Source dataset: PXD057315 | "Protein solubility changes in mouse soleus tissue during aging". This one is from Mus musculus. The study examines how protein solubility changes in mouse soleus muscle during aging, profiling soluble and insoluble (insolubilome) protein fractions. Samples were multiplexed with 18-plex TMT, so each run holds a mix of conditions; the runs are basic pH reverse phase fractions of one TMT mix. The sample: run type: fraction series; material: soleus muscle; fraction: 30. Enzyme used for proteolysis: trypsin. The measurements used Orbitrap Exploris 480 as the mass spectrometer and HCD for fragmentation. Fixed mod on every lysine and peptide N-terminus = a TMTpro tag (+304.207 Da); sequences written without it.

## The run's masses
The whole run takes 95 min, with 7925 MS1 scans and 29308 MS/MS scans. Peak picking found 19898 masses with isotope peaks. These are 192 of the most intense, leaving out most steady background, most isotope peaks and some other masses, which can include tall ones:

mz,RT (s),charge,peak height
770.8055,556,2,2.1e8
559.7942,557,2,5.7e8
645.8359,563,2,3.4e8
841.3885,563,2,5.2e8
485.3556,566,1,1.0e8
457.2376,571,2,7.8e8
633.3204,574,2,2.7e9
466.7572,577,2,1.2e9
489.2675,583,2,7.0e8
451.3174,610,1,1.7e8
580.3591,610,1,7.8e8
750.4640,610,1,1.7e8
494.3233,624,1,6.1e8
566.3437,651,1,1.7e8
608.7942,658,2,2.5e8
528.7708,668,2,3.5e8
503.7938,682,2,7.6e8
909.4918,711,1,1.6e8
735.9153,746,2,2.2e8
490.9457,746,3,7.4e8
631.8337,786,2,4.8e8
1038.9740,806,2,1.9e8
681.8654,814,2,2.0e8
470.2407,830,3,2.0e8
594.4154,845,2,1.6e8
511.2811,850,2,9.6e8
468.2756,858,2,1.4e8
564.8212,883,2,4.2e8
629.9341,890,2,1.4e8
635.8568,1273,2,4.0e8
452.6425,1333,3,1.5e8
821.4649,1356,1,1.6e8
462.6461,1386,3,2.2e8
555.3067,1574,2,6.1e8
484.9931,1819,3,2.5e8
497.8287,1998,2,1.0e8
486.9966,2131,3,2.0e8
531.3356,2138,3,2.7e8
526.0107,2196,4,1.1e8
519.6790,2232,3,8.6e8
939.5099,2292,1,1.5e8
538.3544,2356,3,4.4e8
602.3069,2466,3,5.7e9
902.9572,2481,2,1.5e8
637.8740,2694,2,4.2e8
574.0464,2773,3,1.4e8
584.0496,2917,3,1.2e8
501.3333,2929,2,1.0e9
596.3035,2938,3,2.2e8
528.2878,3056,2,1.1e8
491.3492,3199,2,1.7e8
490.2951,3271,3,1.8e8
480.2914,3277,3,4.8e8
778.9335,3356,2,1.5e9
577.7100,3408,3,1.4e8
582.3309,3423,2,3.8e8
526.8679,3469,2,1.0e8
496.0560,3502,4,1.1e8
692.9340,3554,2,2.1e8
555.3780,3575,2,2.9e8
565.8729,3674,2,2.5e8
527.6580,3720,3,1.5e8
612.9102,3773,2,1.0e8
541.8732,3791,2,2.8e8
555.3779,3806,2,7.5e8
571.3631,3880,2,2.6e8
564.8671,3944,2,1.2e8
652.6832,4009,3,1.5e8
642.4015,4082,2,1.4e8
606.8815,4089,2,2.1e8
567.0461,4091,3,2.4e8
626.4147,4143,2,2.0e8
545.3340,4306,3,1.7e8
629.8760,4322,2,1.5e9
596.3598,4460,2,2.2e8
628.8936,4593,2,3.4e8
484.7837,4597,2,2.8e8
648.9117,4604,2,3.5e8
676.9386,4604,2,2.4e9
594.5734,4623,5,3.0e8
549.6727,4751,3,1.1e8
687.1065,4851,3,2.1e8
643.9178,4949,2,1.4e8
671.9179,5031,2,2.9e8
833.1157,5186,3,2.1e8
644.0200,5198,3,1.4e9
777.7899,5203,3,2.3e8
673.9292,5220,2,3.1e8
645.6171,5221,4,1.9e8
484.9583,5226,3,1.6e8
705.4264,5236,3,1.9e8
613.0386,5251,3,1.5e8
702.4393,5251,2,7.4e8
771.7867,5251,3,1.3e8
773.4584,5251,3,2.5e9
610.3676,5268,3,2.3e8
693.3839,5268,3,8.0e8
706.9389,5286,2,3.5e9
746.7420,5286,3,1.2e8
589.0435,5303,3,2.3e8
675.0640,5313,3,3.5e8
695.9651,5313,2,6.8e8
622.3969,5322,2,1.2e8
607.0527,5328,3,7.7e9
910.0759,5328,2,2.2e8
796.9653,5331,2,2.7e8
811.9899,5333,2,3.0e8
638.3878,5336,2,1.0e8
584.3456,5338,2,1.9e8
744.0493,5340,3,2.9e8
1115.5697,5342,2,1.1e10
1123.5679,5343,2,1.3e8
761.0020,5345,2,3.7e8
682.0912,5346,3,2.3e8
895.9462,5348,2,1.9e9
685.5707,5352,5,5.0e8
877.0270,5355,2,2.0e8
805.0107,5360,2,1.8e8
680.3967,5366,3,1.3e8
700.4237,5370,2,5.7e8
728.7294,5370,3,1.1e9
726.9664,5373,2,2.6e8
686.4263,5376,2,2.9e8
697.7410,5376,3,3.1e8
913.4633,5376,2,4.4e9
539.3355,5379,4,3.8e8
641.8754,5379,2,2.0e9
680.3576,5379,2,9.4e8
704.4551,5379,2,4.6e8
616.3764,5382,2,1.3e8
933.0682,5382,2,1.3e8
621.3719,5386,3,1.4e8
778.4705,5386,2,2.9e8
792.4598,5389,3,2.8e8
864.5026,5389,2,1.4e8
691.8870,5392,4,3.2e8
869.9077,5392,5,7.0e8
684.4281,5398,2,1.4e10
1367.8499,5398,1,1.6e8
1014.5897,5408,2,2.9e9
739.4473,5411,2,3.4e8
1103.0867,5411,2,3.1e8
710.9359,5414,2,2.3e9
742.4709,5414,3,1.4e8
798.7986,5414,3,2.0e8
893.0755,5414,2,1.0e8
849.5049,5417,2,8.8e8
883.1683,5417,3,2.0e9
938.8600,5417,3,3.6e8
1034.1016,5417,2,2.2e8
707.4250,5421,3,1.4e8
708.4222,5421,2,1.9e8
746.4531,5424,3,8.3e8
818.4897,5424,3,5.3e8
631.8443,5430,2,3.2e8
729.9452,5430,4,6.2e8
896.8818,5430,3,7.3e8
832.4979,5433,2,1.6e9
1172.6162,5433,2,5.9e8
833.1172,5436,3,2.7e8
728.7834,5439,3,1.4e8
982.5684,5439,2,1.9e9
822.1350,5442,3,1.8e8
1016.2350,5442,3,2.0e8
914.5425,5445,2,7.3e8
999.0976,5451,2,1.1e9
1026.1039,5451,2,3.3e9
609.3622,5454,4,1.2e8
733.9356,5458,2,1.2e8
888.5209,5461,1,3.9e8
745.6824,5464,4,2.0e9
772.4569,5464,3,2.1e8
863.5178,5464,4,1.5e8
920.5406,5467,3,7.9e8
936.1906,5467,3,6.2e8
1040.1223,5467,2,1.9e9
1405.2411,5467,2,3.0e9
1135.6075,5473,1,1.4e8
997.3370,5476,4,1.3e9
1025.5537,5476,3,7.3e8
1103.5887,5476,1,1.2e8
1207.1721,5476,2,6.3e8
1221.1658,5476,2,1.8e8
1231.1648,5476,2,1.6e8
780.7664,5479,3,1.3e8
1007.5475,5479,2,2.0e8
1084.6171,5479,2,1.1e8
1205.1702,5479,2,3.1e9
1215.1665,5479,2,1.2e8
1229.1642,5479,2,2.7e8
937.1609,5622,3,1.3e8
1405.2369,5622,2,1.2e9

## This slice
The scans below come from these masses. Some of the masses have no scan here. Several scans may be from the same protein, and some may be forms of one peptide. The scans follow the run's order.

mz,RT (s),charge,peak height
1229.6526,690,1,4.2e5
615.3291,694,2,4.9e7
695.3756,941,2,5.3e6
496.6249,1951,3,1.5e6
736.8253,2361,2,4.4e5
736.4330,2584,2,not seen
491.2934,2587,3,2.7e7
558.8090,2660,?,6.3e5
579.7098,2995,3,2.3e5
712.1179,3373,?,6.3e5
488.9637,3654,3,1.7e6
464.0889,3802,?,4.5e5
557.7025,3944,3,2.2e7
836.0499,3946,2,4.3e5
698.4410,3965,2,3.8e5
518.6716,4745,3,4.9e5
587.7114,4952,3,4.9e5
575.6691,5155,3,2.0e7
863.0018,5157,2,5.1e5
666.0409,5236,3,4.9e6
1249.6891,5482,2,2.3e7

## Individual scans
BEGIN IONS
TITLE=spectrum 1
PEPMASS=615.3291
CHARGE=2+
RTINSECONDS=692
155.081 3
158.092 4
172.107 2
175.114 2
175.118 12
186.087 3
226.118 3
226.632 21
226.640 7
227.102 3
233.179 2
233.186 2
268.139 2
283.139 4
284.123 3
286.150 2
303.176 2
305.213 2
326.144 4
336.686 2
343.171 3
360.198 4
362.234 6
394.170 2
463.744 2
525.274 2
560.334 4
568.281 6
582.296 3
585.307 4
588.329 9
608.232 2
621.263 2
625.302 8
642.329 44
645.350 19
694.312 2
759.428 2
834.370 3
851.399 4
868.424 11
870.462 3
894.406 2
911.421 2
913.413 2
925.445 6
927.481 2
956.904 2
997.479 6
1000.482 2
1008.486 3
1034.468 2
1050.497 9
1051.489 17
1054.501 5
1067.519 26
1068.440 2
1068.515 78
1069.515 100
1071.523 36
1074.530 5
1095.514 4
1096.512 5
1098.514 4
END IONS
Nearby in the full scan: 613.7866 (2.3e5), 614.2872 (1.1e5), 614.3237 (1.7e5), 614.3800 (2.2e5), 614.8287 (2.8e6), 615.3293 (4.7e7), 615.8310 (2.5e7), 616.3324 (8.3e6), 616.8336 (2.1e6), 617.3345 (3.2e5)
Fragment matches: 158.092 (y1-NH3); 175.118 (y1); 283.139 (internal-GPQ); 284.123 (internal-PEG); 286.150 (y2-NH3); 303.176 (y2); 305.213 (cleaved tag); 343.171 (y3-NH3); 360.198 (y3); 362.234 (b1); 560.334 (a3); 568.281 (y5-NH3); 585.307 (y5); 588.329 (b3); 625.302 (y6-NH3); 642.329 (y6); 645.350 (b4); 851.399 (y8-NH3); 868.424 (y8); 870.462 (b6); 927.481 (b7)
Likeliest peptide: GPEGPQGQR (confident)
Protein: Collagen alpha-2(V) chain (Col5a2, Q3U962)

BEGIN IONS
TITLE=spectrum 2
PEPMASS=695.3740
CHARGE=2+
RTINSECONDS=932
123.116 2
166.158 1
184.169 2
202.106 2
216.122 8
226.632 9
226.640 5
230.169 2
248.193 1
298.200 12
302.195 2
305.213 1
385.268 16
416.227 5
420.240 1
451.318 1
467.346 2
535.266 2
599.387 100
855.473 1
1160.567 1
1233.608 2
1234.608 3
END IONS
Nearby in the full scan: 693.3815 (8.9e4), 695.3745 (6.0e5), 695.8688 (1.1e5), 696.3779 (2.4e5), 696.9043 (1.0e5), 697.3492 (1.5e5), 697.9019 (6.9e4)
Fragment matches: 305.213 (cleaved tag); 420.240 (b1); 451.318 (y1); 535.266 (b2); 855.473 (y5)
Likeliest peptide: DDTESSK (possible); alternatively DDGM(+15.99)LSK (unlikely); alternatively DDGPYSK (unlikely)
Another sequence also explains some of the peaks.
Protein: Glutamine--fructose-6-phosphate aminotransferase [isomerizing] 2 (Gfpt2, Q9Z2Z9), if the peptide is right

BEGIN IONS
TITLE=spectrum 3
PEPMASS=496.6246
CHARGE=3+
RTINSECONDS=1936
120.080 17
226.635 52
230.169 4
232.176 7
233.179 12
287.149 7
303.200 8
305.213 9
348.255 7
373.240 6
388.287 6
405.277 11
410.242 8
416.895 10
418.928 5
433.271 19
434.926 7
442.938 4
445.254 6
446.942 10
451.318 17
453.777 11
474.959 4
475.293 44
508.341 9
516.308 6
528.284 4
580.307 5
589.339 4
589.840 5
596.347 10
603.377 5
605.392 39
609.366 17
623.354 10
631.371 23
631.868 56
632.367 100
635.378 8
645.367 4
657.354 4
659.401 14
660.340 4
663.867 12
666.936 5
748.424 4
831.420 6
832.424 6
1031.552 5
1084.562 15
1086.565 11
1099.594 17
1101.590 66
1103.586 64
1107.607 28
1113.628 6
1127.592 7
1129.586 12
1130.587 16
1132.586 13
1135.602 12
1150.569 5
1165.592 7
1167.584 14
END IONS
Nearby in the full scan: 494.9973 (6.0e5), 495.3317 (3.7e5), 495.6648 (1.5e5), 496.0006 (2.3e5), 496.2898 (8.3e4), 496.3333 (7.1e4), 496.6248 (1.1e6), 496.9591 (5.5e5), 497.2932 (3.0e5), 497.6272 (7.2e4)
Fragment matches: 120.080 (imm. F); 303.200 (y3++); 305.213 (cleaved tag); 405.277 (a1); 433.271 (b1); 451.318 (y1); 475.293 (prec-CH4SO+++); 508.341 (y2); 516.308 (b2-CH4SO); 580.307 (b2); 605.392 (y3)
Likeliest peptide: QM(+15.99)FRPGK (probable)
Protein: Synaptopodin 2-like protein (Synpo2l, Q8BWB1)

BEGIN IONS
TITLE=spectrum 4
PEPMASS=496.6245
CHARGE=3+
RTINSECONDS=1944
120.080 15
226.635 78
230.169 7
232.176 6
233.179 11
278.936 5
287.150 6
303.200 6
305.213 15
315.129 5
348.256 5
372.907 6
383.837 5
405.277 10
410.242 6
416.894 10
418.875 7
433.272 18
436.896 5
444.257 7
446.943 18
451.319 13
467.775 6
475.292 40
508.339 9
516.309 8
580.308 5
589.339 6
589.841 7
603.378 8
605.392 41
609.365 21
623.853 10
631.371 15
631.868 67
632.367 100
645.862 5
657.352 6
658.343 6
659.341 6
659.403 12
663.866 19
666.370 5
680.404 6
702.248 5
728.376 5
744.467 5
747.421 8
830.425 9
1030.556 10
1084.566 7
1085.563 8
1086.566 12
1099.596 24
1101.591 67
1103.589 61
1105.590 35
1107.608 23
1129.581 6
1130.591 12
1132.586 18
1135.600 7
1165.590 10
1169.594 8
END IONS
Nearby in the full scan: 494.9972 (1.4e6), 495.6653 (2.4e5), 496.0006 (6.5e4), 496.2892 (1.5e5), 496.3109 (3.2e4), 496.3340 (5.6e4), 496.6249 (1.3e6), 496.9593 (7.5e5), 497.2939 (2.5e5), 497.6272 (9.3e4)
The same precursor as scan 3 and at about the same time. Recurring here: scan 3's b1, b2, y1, y2, y3 and y3++.
Fragment matches: 120.080 (imm. F); 303.200 (y3++); 305.213 (cleaved tag); 405.277 (a1); 433.272 (b1); 451.319 (y1); 475.292 (prec-CH4SO+++); 508.339 (y2); 516.309 (b2-CH4SO); 580.308 (b2); 605.392 (y3); 744.467 (y4-NH3)
Likeliest peptide: QM(+15.99)FRPGK (probable)
Protein: Synaptopodin 2-like protein (Synpo2l, Q8BWB1)

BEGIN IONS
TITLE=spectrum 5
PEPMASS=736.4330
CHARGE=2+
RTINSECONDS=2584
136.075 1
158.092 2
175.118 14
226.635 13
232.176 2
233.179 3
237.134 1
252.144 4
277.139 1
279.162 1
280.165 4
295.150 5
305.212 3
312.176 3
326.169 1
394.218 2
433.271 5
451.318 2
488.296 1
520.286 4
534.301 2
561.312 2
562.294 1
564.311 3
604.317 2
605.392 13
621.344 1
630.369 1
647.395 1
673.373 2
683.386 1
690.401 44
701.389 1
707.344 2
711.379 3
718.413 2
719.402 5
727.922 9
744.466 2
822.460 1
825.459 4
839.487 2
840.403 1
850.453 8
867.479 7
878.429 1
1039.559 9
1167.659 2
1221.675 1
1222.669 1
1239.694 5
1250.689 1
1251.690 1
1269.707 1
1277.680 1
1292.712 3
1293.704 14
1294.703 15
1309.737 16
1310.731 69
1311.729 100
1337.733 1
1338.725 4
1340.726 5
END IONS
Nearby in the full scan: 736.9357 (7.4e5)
Relative to scan 4, the neutral mass is about 16.00 Da lighter. The peaks in common include that scan's b1, y1 and y3. Moved by the same mass: scan 4's b2 to 564.311.
Fragment matches: 305.212 (cleaved tag); 433.271 (b1); 451.318 (y1); 564.311 (b2); 605.392 (y3); 683.386 (a3); 711.379 (b3); 727.922 (prec-NH3++); 744.466 (y4-NH3); 839.487 (a4); 850.453 (b4-NH3); 867.479 (b4)
Likeliest peptide: QMFRPGK (probable)
Protein: Synaptopodin 2-like protein (Synpo2l, Q8BWB1)

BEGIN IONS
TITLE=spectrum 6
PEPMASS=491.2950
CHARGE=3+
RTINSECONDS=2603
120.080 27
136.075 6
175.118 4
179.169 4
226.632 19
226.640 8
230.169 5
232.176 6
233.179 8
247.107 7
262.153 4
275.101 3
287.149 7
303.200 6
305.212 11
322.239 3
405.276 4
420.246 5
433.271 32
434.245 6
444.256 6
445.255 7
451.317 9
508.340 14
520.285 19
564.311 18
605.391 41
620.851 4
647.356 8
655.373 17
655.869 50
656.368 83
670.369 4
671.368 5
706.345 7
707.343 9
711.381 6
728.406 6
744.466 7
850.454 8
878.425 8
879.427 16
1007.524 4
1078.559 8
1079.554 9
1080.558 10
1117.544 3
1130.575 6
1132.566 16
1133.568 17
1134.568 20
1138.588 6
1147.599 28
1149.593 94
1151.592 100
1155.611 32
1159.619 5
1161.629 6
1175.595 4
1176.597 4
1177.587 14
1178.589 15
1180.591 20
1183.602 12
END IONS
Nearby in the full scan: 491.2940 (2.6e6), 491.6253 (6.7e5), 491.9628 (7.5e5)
The same neutral mass as scan 5, in a different charge state and at about the same time. The peaks in common include scan 5's b1, b2, b3, y1 and y3.
Fragment matches: 120.080 (imm. F); 303.200 (y3++); 305.212 (cleaved tag); 405.276 (a1); 433.271 (b1); 434.245 (b4++); 451.317 (y1); 508.340 (y2); 564.311 (b2); 605.391 (y3); 711.381 (b3); 744.466 (y4-NH3); 850.454 (b4-NH3)
Likeliest peptide: QMFRPGK (confident)
Protein: Synaptopodin 2-like protein (Synpo2l, Q8BWB1)

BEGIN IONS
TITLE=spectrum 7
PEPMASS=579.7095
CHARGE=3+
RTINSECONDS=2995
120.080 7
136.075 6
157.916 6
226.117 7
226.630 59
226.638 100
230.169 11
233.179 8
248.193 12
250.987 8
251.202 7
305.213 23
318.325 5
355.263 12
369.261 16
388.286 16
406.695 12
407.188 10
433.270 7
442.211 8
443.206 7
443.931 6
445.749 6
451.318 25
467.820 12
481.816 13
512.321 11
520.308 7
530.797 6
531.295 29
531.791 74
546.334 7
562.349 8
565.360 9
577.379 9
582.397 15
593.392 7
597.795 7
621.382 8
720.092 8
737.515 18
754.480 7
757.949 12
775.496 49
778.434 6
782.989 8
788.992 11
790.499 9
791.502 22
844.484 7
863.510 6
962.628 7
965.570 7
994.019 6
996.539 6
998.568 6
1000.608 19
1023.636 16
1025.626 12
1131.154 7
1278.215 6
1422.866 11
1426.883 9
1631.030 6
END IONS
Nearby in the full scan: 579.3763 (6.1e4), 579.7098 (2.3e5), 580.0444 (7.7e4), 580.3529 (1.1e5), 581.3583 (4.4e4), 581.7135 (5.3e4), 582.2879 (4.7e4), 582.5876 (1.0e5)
Fragment matches: 305.213 (cleaved tag); 369.261 (b1++); 451.318 (y1); 481.816 (b3++); 565.360 (y2); 737.515 (b1); 775.496 (y4); 962.628 (b3); 1000.608 (y6)
Likeliest peptide: KPQPLNK (unlikely)
Protein: Cholinesterase (Bche, Q03311), if the peptide is right

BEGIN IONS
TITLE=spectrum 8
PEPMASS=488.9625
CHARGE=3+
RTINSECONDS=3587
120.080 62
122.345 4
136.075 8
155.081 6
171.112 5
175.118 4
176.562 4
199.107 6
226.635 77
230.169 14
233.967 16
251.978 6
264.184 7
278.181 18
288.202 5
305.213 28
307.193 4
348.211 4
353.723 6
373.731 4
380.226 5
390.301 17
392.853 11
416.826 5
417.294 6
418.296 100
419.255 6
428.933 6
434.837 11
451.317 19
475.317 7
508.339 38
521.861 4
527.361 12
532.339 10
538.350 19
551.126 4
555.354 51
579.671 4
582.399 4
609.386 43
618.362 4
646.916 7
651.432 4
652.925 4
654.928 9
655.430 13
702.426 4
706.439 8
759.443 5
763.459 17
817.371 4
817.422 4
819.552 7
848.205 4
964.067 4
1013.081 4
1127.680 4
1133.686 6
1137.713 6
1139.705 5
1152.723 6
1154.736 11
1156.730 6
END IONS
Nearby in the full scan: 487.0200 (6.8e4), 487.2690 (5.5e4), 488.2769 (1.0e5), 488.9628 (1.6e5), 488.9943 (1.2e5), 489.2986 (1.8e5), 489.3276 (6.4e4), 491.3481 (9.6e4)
Fragment matches: 120.080 (imm. F); 155.081 (internal-GP); 171.112 (internal-PT-CO); 199.107 (internal-PT); 278.181 (b2++); 305.213 (cleaved tag); 353.723 (y4++); 380.226 (b4++); 390.301 (a1); 418.296 (b1); 451.317 (y1); 508.339 (y2); 527.361 (a2); 555.354 (b2); 609.386 (y3); 702.426 (b3); 706.439 (y4); 759.443 (b4); 763.459 (y5)
Likeliest peptide: IHFGPTGK (confident)
Protein: Myosin-7B (Myh7b, A2AQP0)

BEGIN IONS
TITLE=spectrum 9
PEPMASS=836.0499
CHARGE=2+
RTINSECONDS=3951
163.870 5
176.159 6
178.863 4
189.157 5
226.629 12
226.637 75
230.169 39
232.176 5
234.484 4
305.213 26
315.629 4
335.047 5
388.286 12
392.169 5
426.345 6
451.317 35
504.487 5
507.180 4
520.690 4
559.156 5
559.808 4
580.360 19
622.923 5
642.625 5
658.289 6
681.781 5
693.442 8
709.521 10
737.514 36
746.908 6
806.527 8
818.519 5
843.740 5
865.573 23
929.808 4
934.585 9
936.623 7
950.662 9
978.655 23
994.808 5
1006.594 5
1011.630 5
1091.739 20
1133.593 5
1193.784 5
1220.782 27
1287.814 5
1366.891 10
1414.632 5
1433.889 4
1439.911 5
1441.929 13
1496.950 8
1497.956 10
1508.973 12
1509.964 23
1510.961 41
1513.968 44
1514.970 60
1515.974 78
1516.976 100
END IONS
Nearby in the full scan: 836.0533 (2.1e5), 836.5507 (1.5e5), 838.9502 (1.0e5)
Fragment matches: 305.213 (cleaved tag); 451.317 (y1); 580.360 (y2); 693.442 (y3); 709.521 (a1); 737.514 (b1); 806.527 (y4); 865.573 (b3); 934.585 (y6); 950.662 (a4); 978.655 (b4); 1091.739 (b5); 1220.782 (b6)
Likeliest peptide: KAGLLEK (confident)
Protein: Arginase-1 (Arg1, Q61176)

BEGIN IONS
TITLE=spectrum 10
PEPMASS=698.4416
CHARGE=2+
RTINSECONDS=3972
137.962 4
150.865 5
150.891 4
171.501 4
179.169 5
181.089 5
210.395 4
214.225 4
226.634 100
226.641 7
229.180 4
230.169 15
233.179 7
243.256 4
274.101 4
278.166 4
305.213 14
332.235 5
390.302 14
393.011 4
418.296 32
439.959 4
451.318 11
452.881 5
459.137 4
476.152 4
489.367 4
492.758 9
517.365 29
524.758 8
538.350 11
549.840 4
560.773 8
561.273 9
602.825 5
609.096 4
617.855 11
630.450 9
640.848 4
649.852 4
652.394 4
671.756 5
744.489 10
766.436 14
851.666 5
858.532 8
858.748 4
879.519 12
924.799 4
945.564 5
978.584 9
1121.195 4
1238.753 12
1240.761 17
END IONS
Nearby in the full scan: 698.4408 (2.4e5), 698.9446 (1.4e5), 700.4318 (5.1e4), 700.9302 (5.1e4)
Fragment matches: 305.213 (cleaved tag); 390.302 (a1); 418.296 (b1); 451.318 (y1); 489.367 (a2); 517.365 (b2); 538.350 (y2); 630.450 (b3); 652.394 (y3); 744.489 (b4); 766.436 (y4); 858.532 (b5); 879.519 (y5); 945.564 (b6); 978.584 (y6)
Likeliest peptide: LVLNNSK (confident)
Protein: Tubulin-specific chaperone cofactor E-like protein (Tbcel, Q8C5W3)

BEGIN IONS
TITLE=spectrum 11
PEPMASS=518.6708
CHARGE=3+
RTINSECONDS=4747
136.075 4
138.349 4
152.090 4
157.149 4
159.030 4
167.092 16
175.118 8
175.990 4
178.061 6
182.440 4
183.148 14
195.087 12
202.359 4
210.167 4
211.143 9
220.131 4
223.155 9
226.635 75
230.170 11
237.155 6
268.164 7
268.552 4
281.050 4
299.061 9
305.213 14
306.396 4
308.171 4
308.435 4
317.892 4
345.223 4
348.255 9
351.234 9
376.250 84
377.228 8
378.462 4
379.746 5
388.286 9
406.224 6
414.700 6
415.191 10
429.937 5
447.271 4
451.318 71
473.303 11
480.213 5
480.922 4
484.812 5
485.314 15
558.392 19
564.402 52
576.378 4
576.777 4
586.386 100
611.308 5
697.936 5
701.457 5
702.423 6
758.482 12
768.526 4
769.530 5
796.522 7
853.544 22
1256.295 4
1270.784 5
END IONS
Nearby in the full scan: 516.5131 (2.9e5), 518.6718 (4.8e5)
Fragment matches: 167.092 (internal-GH-CO); 183.148 (internal-PL-CO); 195.087 (internal-GH); 211.143 (internal-PL); 268.164 (internal-PLG); 305.213 (cleaved tag); 308.171 (internal-LGH); 348.255 (a1); 351.234 (y3++); 376.250 (b1); 379.746 (y4++); 451.318 (y1); 473.303 (b2); 484.812 (y6++); 558.392 (a3); 564.402 (y2); 586.386 (b3); 701.457 (y3); 758.482 (y4); 768.526 (a5); 796.522 (b5); 853.544 (b6)
Likeliest peptide: APLPLGHIK (confident)
Protein: Leukotriene A-4 hydrolase (Lta4h, P24527)

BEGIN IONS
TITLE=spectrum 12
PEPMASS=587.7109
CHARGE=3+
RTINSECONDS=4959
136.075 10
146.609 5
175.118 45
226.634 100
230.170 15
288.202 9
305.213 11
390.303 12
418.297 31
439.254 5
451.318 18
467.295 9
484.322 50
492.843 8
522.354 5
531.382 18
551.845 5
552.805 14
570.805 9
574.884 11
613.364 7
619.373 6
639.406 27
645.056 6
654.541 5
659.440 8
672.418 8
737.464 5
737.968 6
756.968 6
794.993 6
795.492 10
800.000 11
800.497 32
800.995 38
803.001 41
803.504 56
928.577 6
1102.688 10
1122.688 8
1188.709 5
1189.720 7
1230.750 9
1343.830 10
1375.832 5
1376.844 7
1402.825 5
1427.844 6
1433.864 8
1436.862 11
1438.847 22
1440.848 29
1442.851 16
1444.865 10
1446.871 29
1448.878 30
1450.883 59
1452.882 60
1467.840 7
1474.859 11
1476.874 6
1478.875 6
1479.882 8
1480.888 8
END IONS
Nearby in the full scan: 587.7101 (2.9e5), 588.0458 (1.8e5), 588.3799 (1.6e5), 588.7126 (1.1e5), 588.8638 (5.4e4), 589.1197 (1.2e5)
Fragment matches: 175.118 (y1); 288.202 (y2); 305.213 (cleaved tag); 390.303 (a1); 418.297 (b1); 439.254 (internal-EPVI); 467.295 (y4-NH3); 484.322 (y4); 531.382 (b2); 551.845 (y7++); 574.884 (b5++); 613.364 (y5); 619.373 (internal-GKE); 639.406 (b6++); 659.440 (b3); 672.418 (y9++); 737.464 (b8++); 737.968 (b8++ iso1); 1102.688 (y7); 1230.750 (y8); 1343.830 (y9)
Likeliest peptide: LLQGKEPVIR (confident)
Protein: Lipase maturation factor 2 (Lmf2, Q8C3X8)

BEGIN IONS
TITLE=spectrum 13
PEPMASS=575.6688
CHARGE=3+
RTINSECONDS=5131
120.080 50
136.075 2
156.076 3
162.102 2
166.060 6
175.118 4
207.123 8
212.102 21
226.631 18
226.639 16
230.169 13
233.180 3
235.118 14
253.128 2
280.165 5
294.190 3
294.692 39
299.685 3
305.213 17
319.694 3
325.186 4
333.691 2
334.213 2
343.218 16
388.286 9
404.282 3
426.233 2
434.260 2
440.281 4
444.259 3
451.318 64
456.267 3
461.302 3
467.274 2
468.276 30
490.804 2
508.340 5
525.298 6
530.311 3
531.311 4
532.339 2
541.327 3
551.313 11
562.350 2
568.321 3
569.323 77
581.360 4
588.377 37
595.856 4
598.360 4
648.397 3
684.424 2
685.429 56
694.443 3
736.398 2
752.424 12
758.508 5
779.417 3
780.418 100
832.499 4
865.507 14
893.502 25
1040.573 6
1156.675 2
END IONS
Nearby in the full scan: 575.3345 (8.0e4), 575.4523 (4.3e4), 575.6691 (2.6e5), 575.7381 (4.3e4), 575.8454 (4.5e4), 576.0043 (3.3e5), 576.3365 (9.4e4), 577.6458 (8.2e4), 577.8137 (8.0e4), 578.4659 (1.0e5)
Fragment matches: 120.080 (imm. F); 136.075 (imm. Y); 207.123 (internal-PH-CO); 212.102 (internal-PN); 235.118 (internal-PH); 294.692 (y2++); 305.213 (cleaved tag); 325.186 (internal-PNI); 343.218 (y3++); 426.233 (internal-TPNI); 440.281 (a1); 451.318 (y1); 468.276 (b1); 530.311 (y6++); 541.327 (a2); 551.313 (b2-H2O); 569.323 (b2); 588.377 (y2); 685.429 (y3); 752.424 (a4); 780.418 (b4); 832.499 (y4); 865.507 (a5); 893.502 (b5); 1040.573 (b6); 1156.675 (y7)
Likeliest peptide: YTPNIFPHK (confident)
Protein: Inorganic pyrophosphatase 2, mitochondrial (Ppa2, Q91VM9)

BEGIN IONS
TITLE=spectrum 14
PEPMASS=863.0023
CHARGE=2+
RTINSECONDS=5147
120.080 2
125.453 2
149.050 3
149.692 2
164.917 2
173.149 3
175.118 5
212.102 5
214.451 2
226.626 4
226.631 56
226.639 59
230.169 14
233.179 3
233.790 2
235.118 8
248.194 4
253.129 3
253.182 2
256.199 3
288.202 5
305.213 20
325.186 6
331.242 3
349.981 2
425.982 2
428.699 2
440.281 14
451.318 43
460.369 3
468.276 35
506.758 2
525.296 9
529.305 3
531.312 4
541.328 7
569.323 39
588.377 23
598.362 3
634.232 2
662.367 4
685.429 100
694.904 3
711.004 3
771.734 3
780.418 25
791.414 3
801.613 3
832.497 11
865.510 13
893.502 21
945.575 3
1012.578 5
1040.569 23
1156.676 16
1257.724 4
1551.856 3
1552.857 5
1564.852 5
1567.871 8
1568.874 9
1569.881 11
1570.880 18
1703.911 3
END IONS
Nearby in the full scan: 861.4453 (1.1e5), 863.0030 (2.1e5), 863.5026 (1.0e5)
Same neutral mass as scan 13, in a different charge state and at about the same time. The peaks in common include scan 13's b4, b5, b6, y1, y2, y3, y4 and y7.
Fragment matches: 120.080 (imm. F); 212.102 (internal-PN); 235.118 (internal-PH); 305.213 (cleaved tag); 325.186 (internal-PNI); 440.281 (a1); 451.318 (y1); 468.276 (b1); 541.328 (a2); 569.323 (b2); 588.377 (y2); 685.429 (y3); 780.418 (b4); 832.497 (y4); 865.510 (a5); 893.502 (b5); 945.575 (y5); 1012.578 (a6); 1040.569 (b6); 1156.676 (y7); 1257.724 (y8)
Likeliest peptide: YTPNIFPHK (confident)
Protein: Inorganic pyrophosphatase 2, mitochondrial (Ppa2, Q91VM9)

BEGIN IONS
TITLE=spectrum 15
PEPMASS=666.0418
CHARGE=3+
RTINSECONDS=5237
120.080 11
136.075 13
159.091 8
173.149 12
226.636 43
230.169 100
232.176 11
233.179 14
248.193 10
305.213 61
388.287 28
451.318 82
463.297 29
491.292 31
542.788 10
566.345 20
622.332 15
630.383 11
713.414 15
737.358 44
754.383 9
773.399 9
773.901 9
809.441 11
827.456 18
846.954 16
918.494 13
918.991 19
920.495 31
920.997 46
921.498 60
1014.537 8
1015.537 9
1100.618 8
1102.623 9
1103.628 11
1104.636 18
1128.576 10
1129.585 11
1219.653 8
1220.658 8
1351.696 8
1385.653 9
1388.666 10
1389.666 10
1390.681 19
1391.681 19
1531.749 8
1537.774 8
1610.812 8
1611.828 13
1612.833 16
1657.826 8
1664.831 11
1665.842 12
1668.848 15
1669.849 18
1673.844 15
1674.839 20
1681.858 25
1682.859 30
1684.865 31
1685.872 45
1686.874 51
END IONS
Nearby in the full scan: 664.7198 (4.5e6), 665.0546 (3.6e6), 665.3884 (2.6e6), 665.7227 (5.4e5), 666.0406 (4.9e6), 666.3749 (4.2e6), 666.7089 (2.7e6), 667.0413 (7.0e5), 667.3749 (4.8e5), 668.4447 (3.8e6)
Fragment matches: 120.080 (imm. F); 159.091 (imm. W); 305.213 (cleaved tag); 451.318 (y1); 463.297 (a1); 491.292 (b1); 566.345 (y2); 622.332 (b2); 630.383 (y5++); 713.414 (y3); 737.358 (b3); 773.399 (b7++); 773.901 (b7++ iso1); 809.441 (y4-H2O); 827.456 (y4)
Likeliest peptide: WMDKNFDK (confident)
Protein: Endoplasmic reticulum aminopeptidase 1 (Erap1, Q9EQH2)

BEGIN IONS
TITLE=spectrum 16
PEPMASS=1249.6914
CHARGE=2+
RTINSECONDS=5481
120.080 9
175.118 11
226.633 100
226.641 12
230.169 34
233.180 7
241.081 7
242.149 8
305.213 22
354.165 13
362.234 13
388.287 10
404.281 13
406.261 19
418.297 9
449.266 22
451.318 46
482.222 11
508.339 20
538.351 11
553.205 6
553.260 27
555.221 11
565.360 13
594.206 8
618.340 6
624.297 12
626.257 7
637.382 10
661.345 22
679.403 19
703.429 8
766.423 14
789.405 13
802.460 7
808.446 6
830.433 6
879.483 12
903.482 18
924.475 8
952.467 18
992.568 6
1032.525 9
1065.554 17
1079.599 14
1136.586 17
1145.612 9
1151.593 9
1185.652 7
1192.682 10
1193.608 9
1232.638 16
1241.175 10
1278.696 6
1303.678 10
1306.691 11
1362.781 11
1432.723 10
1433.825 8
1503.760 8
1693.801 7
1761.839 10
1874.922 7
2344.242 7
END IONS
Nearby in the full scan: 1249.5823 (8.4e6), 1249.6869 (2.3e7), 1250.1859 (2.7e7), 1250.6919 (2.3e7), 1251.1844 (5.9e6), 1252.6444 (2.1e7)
Fragment matches: 242.149 (internal-LAG); 305.213 (cleaved tag); 362.234 (b1); 449.266 (b2); 451.318 (y1); 565.360 (y2); 661.345 (b4); 679.403 (y3); 789.405 (b5); 808.446 (y4); 879.483 (y5); 924.475 (a6); 952.467 (b6); 992.568 (y6); 1065.554 (b7); 1079.599 (y7); 1136.586 (b8); 1192.682 (y8); 1193.608 (b9); 1241.175 (prec-NH3++); 1278.696 (a10); 1306.691 (b10); 1362.781 (y10); 1433.825 (y11)
Likeliest peptide: GSPDQYLAGLLSLAENNK (confident)
Protein: Deoxyribonuclease TATDN1 (Tatdn1, Q6P8M1)

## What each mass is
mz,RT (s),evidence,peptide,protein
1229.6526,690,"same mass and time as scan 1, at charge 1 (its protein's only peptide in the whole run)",GPEGPQGQR,Col5a2 (rests on one peptide)
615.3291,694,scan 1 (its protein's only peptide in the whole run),GPEGPQGQR,Col5a2 (rests on one peptide)
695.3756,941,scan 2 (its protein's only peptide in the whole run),DDTESSK (uncertain),"Gfpt2, if the peptide is right (rests on one peptide)"
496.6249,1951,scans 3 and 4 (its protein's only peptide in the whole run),QM(+15.99)FRPGK,Synpo2l (rests on one peptide)
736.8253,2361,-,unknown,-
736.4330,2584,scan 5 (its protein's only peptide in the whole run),QMFRPGK,Synpo2l (rests on one peptide)
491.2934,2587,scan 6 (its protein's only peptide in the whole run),QMFRPGK,Synpo2l (rests on one peptide)
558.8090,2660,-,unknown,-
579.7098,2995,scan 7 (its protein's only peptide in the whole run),KPQPLNK (only a guess),"Bche, if the peptide is right (rests on one peptide)"
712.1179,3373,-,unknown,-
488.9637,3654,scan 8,IHFGPTGK,Myh7b
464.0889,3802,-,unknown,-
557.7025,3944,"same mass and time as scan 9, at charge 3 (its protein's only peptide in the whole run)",KAGLLEK,Arg1 (rests on one peptide)
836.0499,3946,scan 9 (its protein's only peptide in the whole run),KAGLLEK,Arg1 (rests on one peptide)
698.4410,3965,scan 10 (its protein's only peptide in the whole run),LVLNNSK,Tbcel (rests on one peptide)
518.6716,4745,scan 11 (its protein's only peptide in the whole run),APLPLGHIK,Lta4h (rests on one peptide)
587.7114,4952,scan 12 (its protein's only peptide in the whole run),LLQGKEPVIR,Lmf2 (rests on one peptide)
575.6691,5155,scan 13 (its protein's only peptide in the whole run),YTPNIFPHK,Ppa2 (rests on one peptide)
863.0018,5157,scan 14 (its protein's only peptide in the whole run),YTPNIFPHK,Ppa2 (rests on one peptide)
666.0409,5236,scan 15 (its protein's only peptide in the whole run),WMDKNFDK,Erap1 (rests on one peptide)
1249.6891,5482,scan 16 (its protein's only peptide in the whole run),GSPDQYLAGLLSLAENNK,Tatdn1 (rests on one peptide)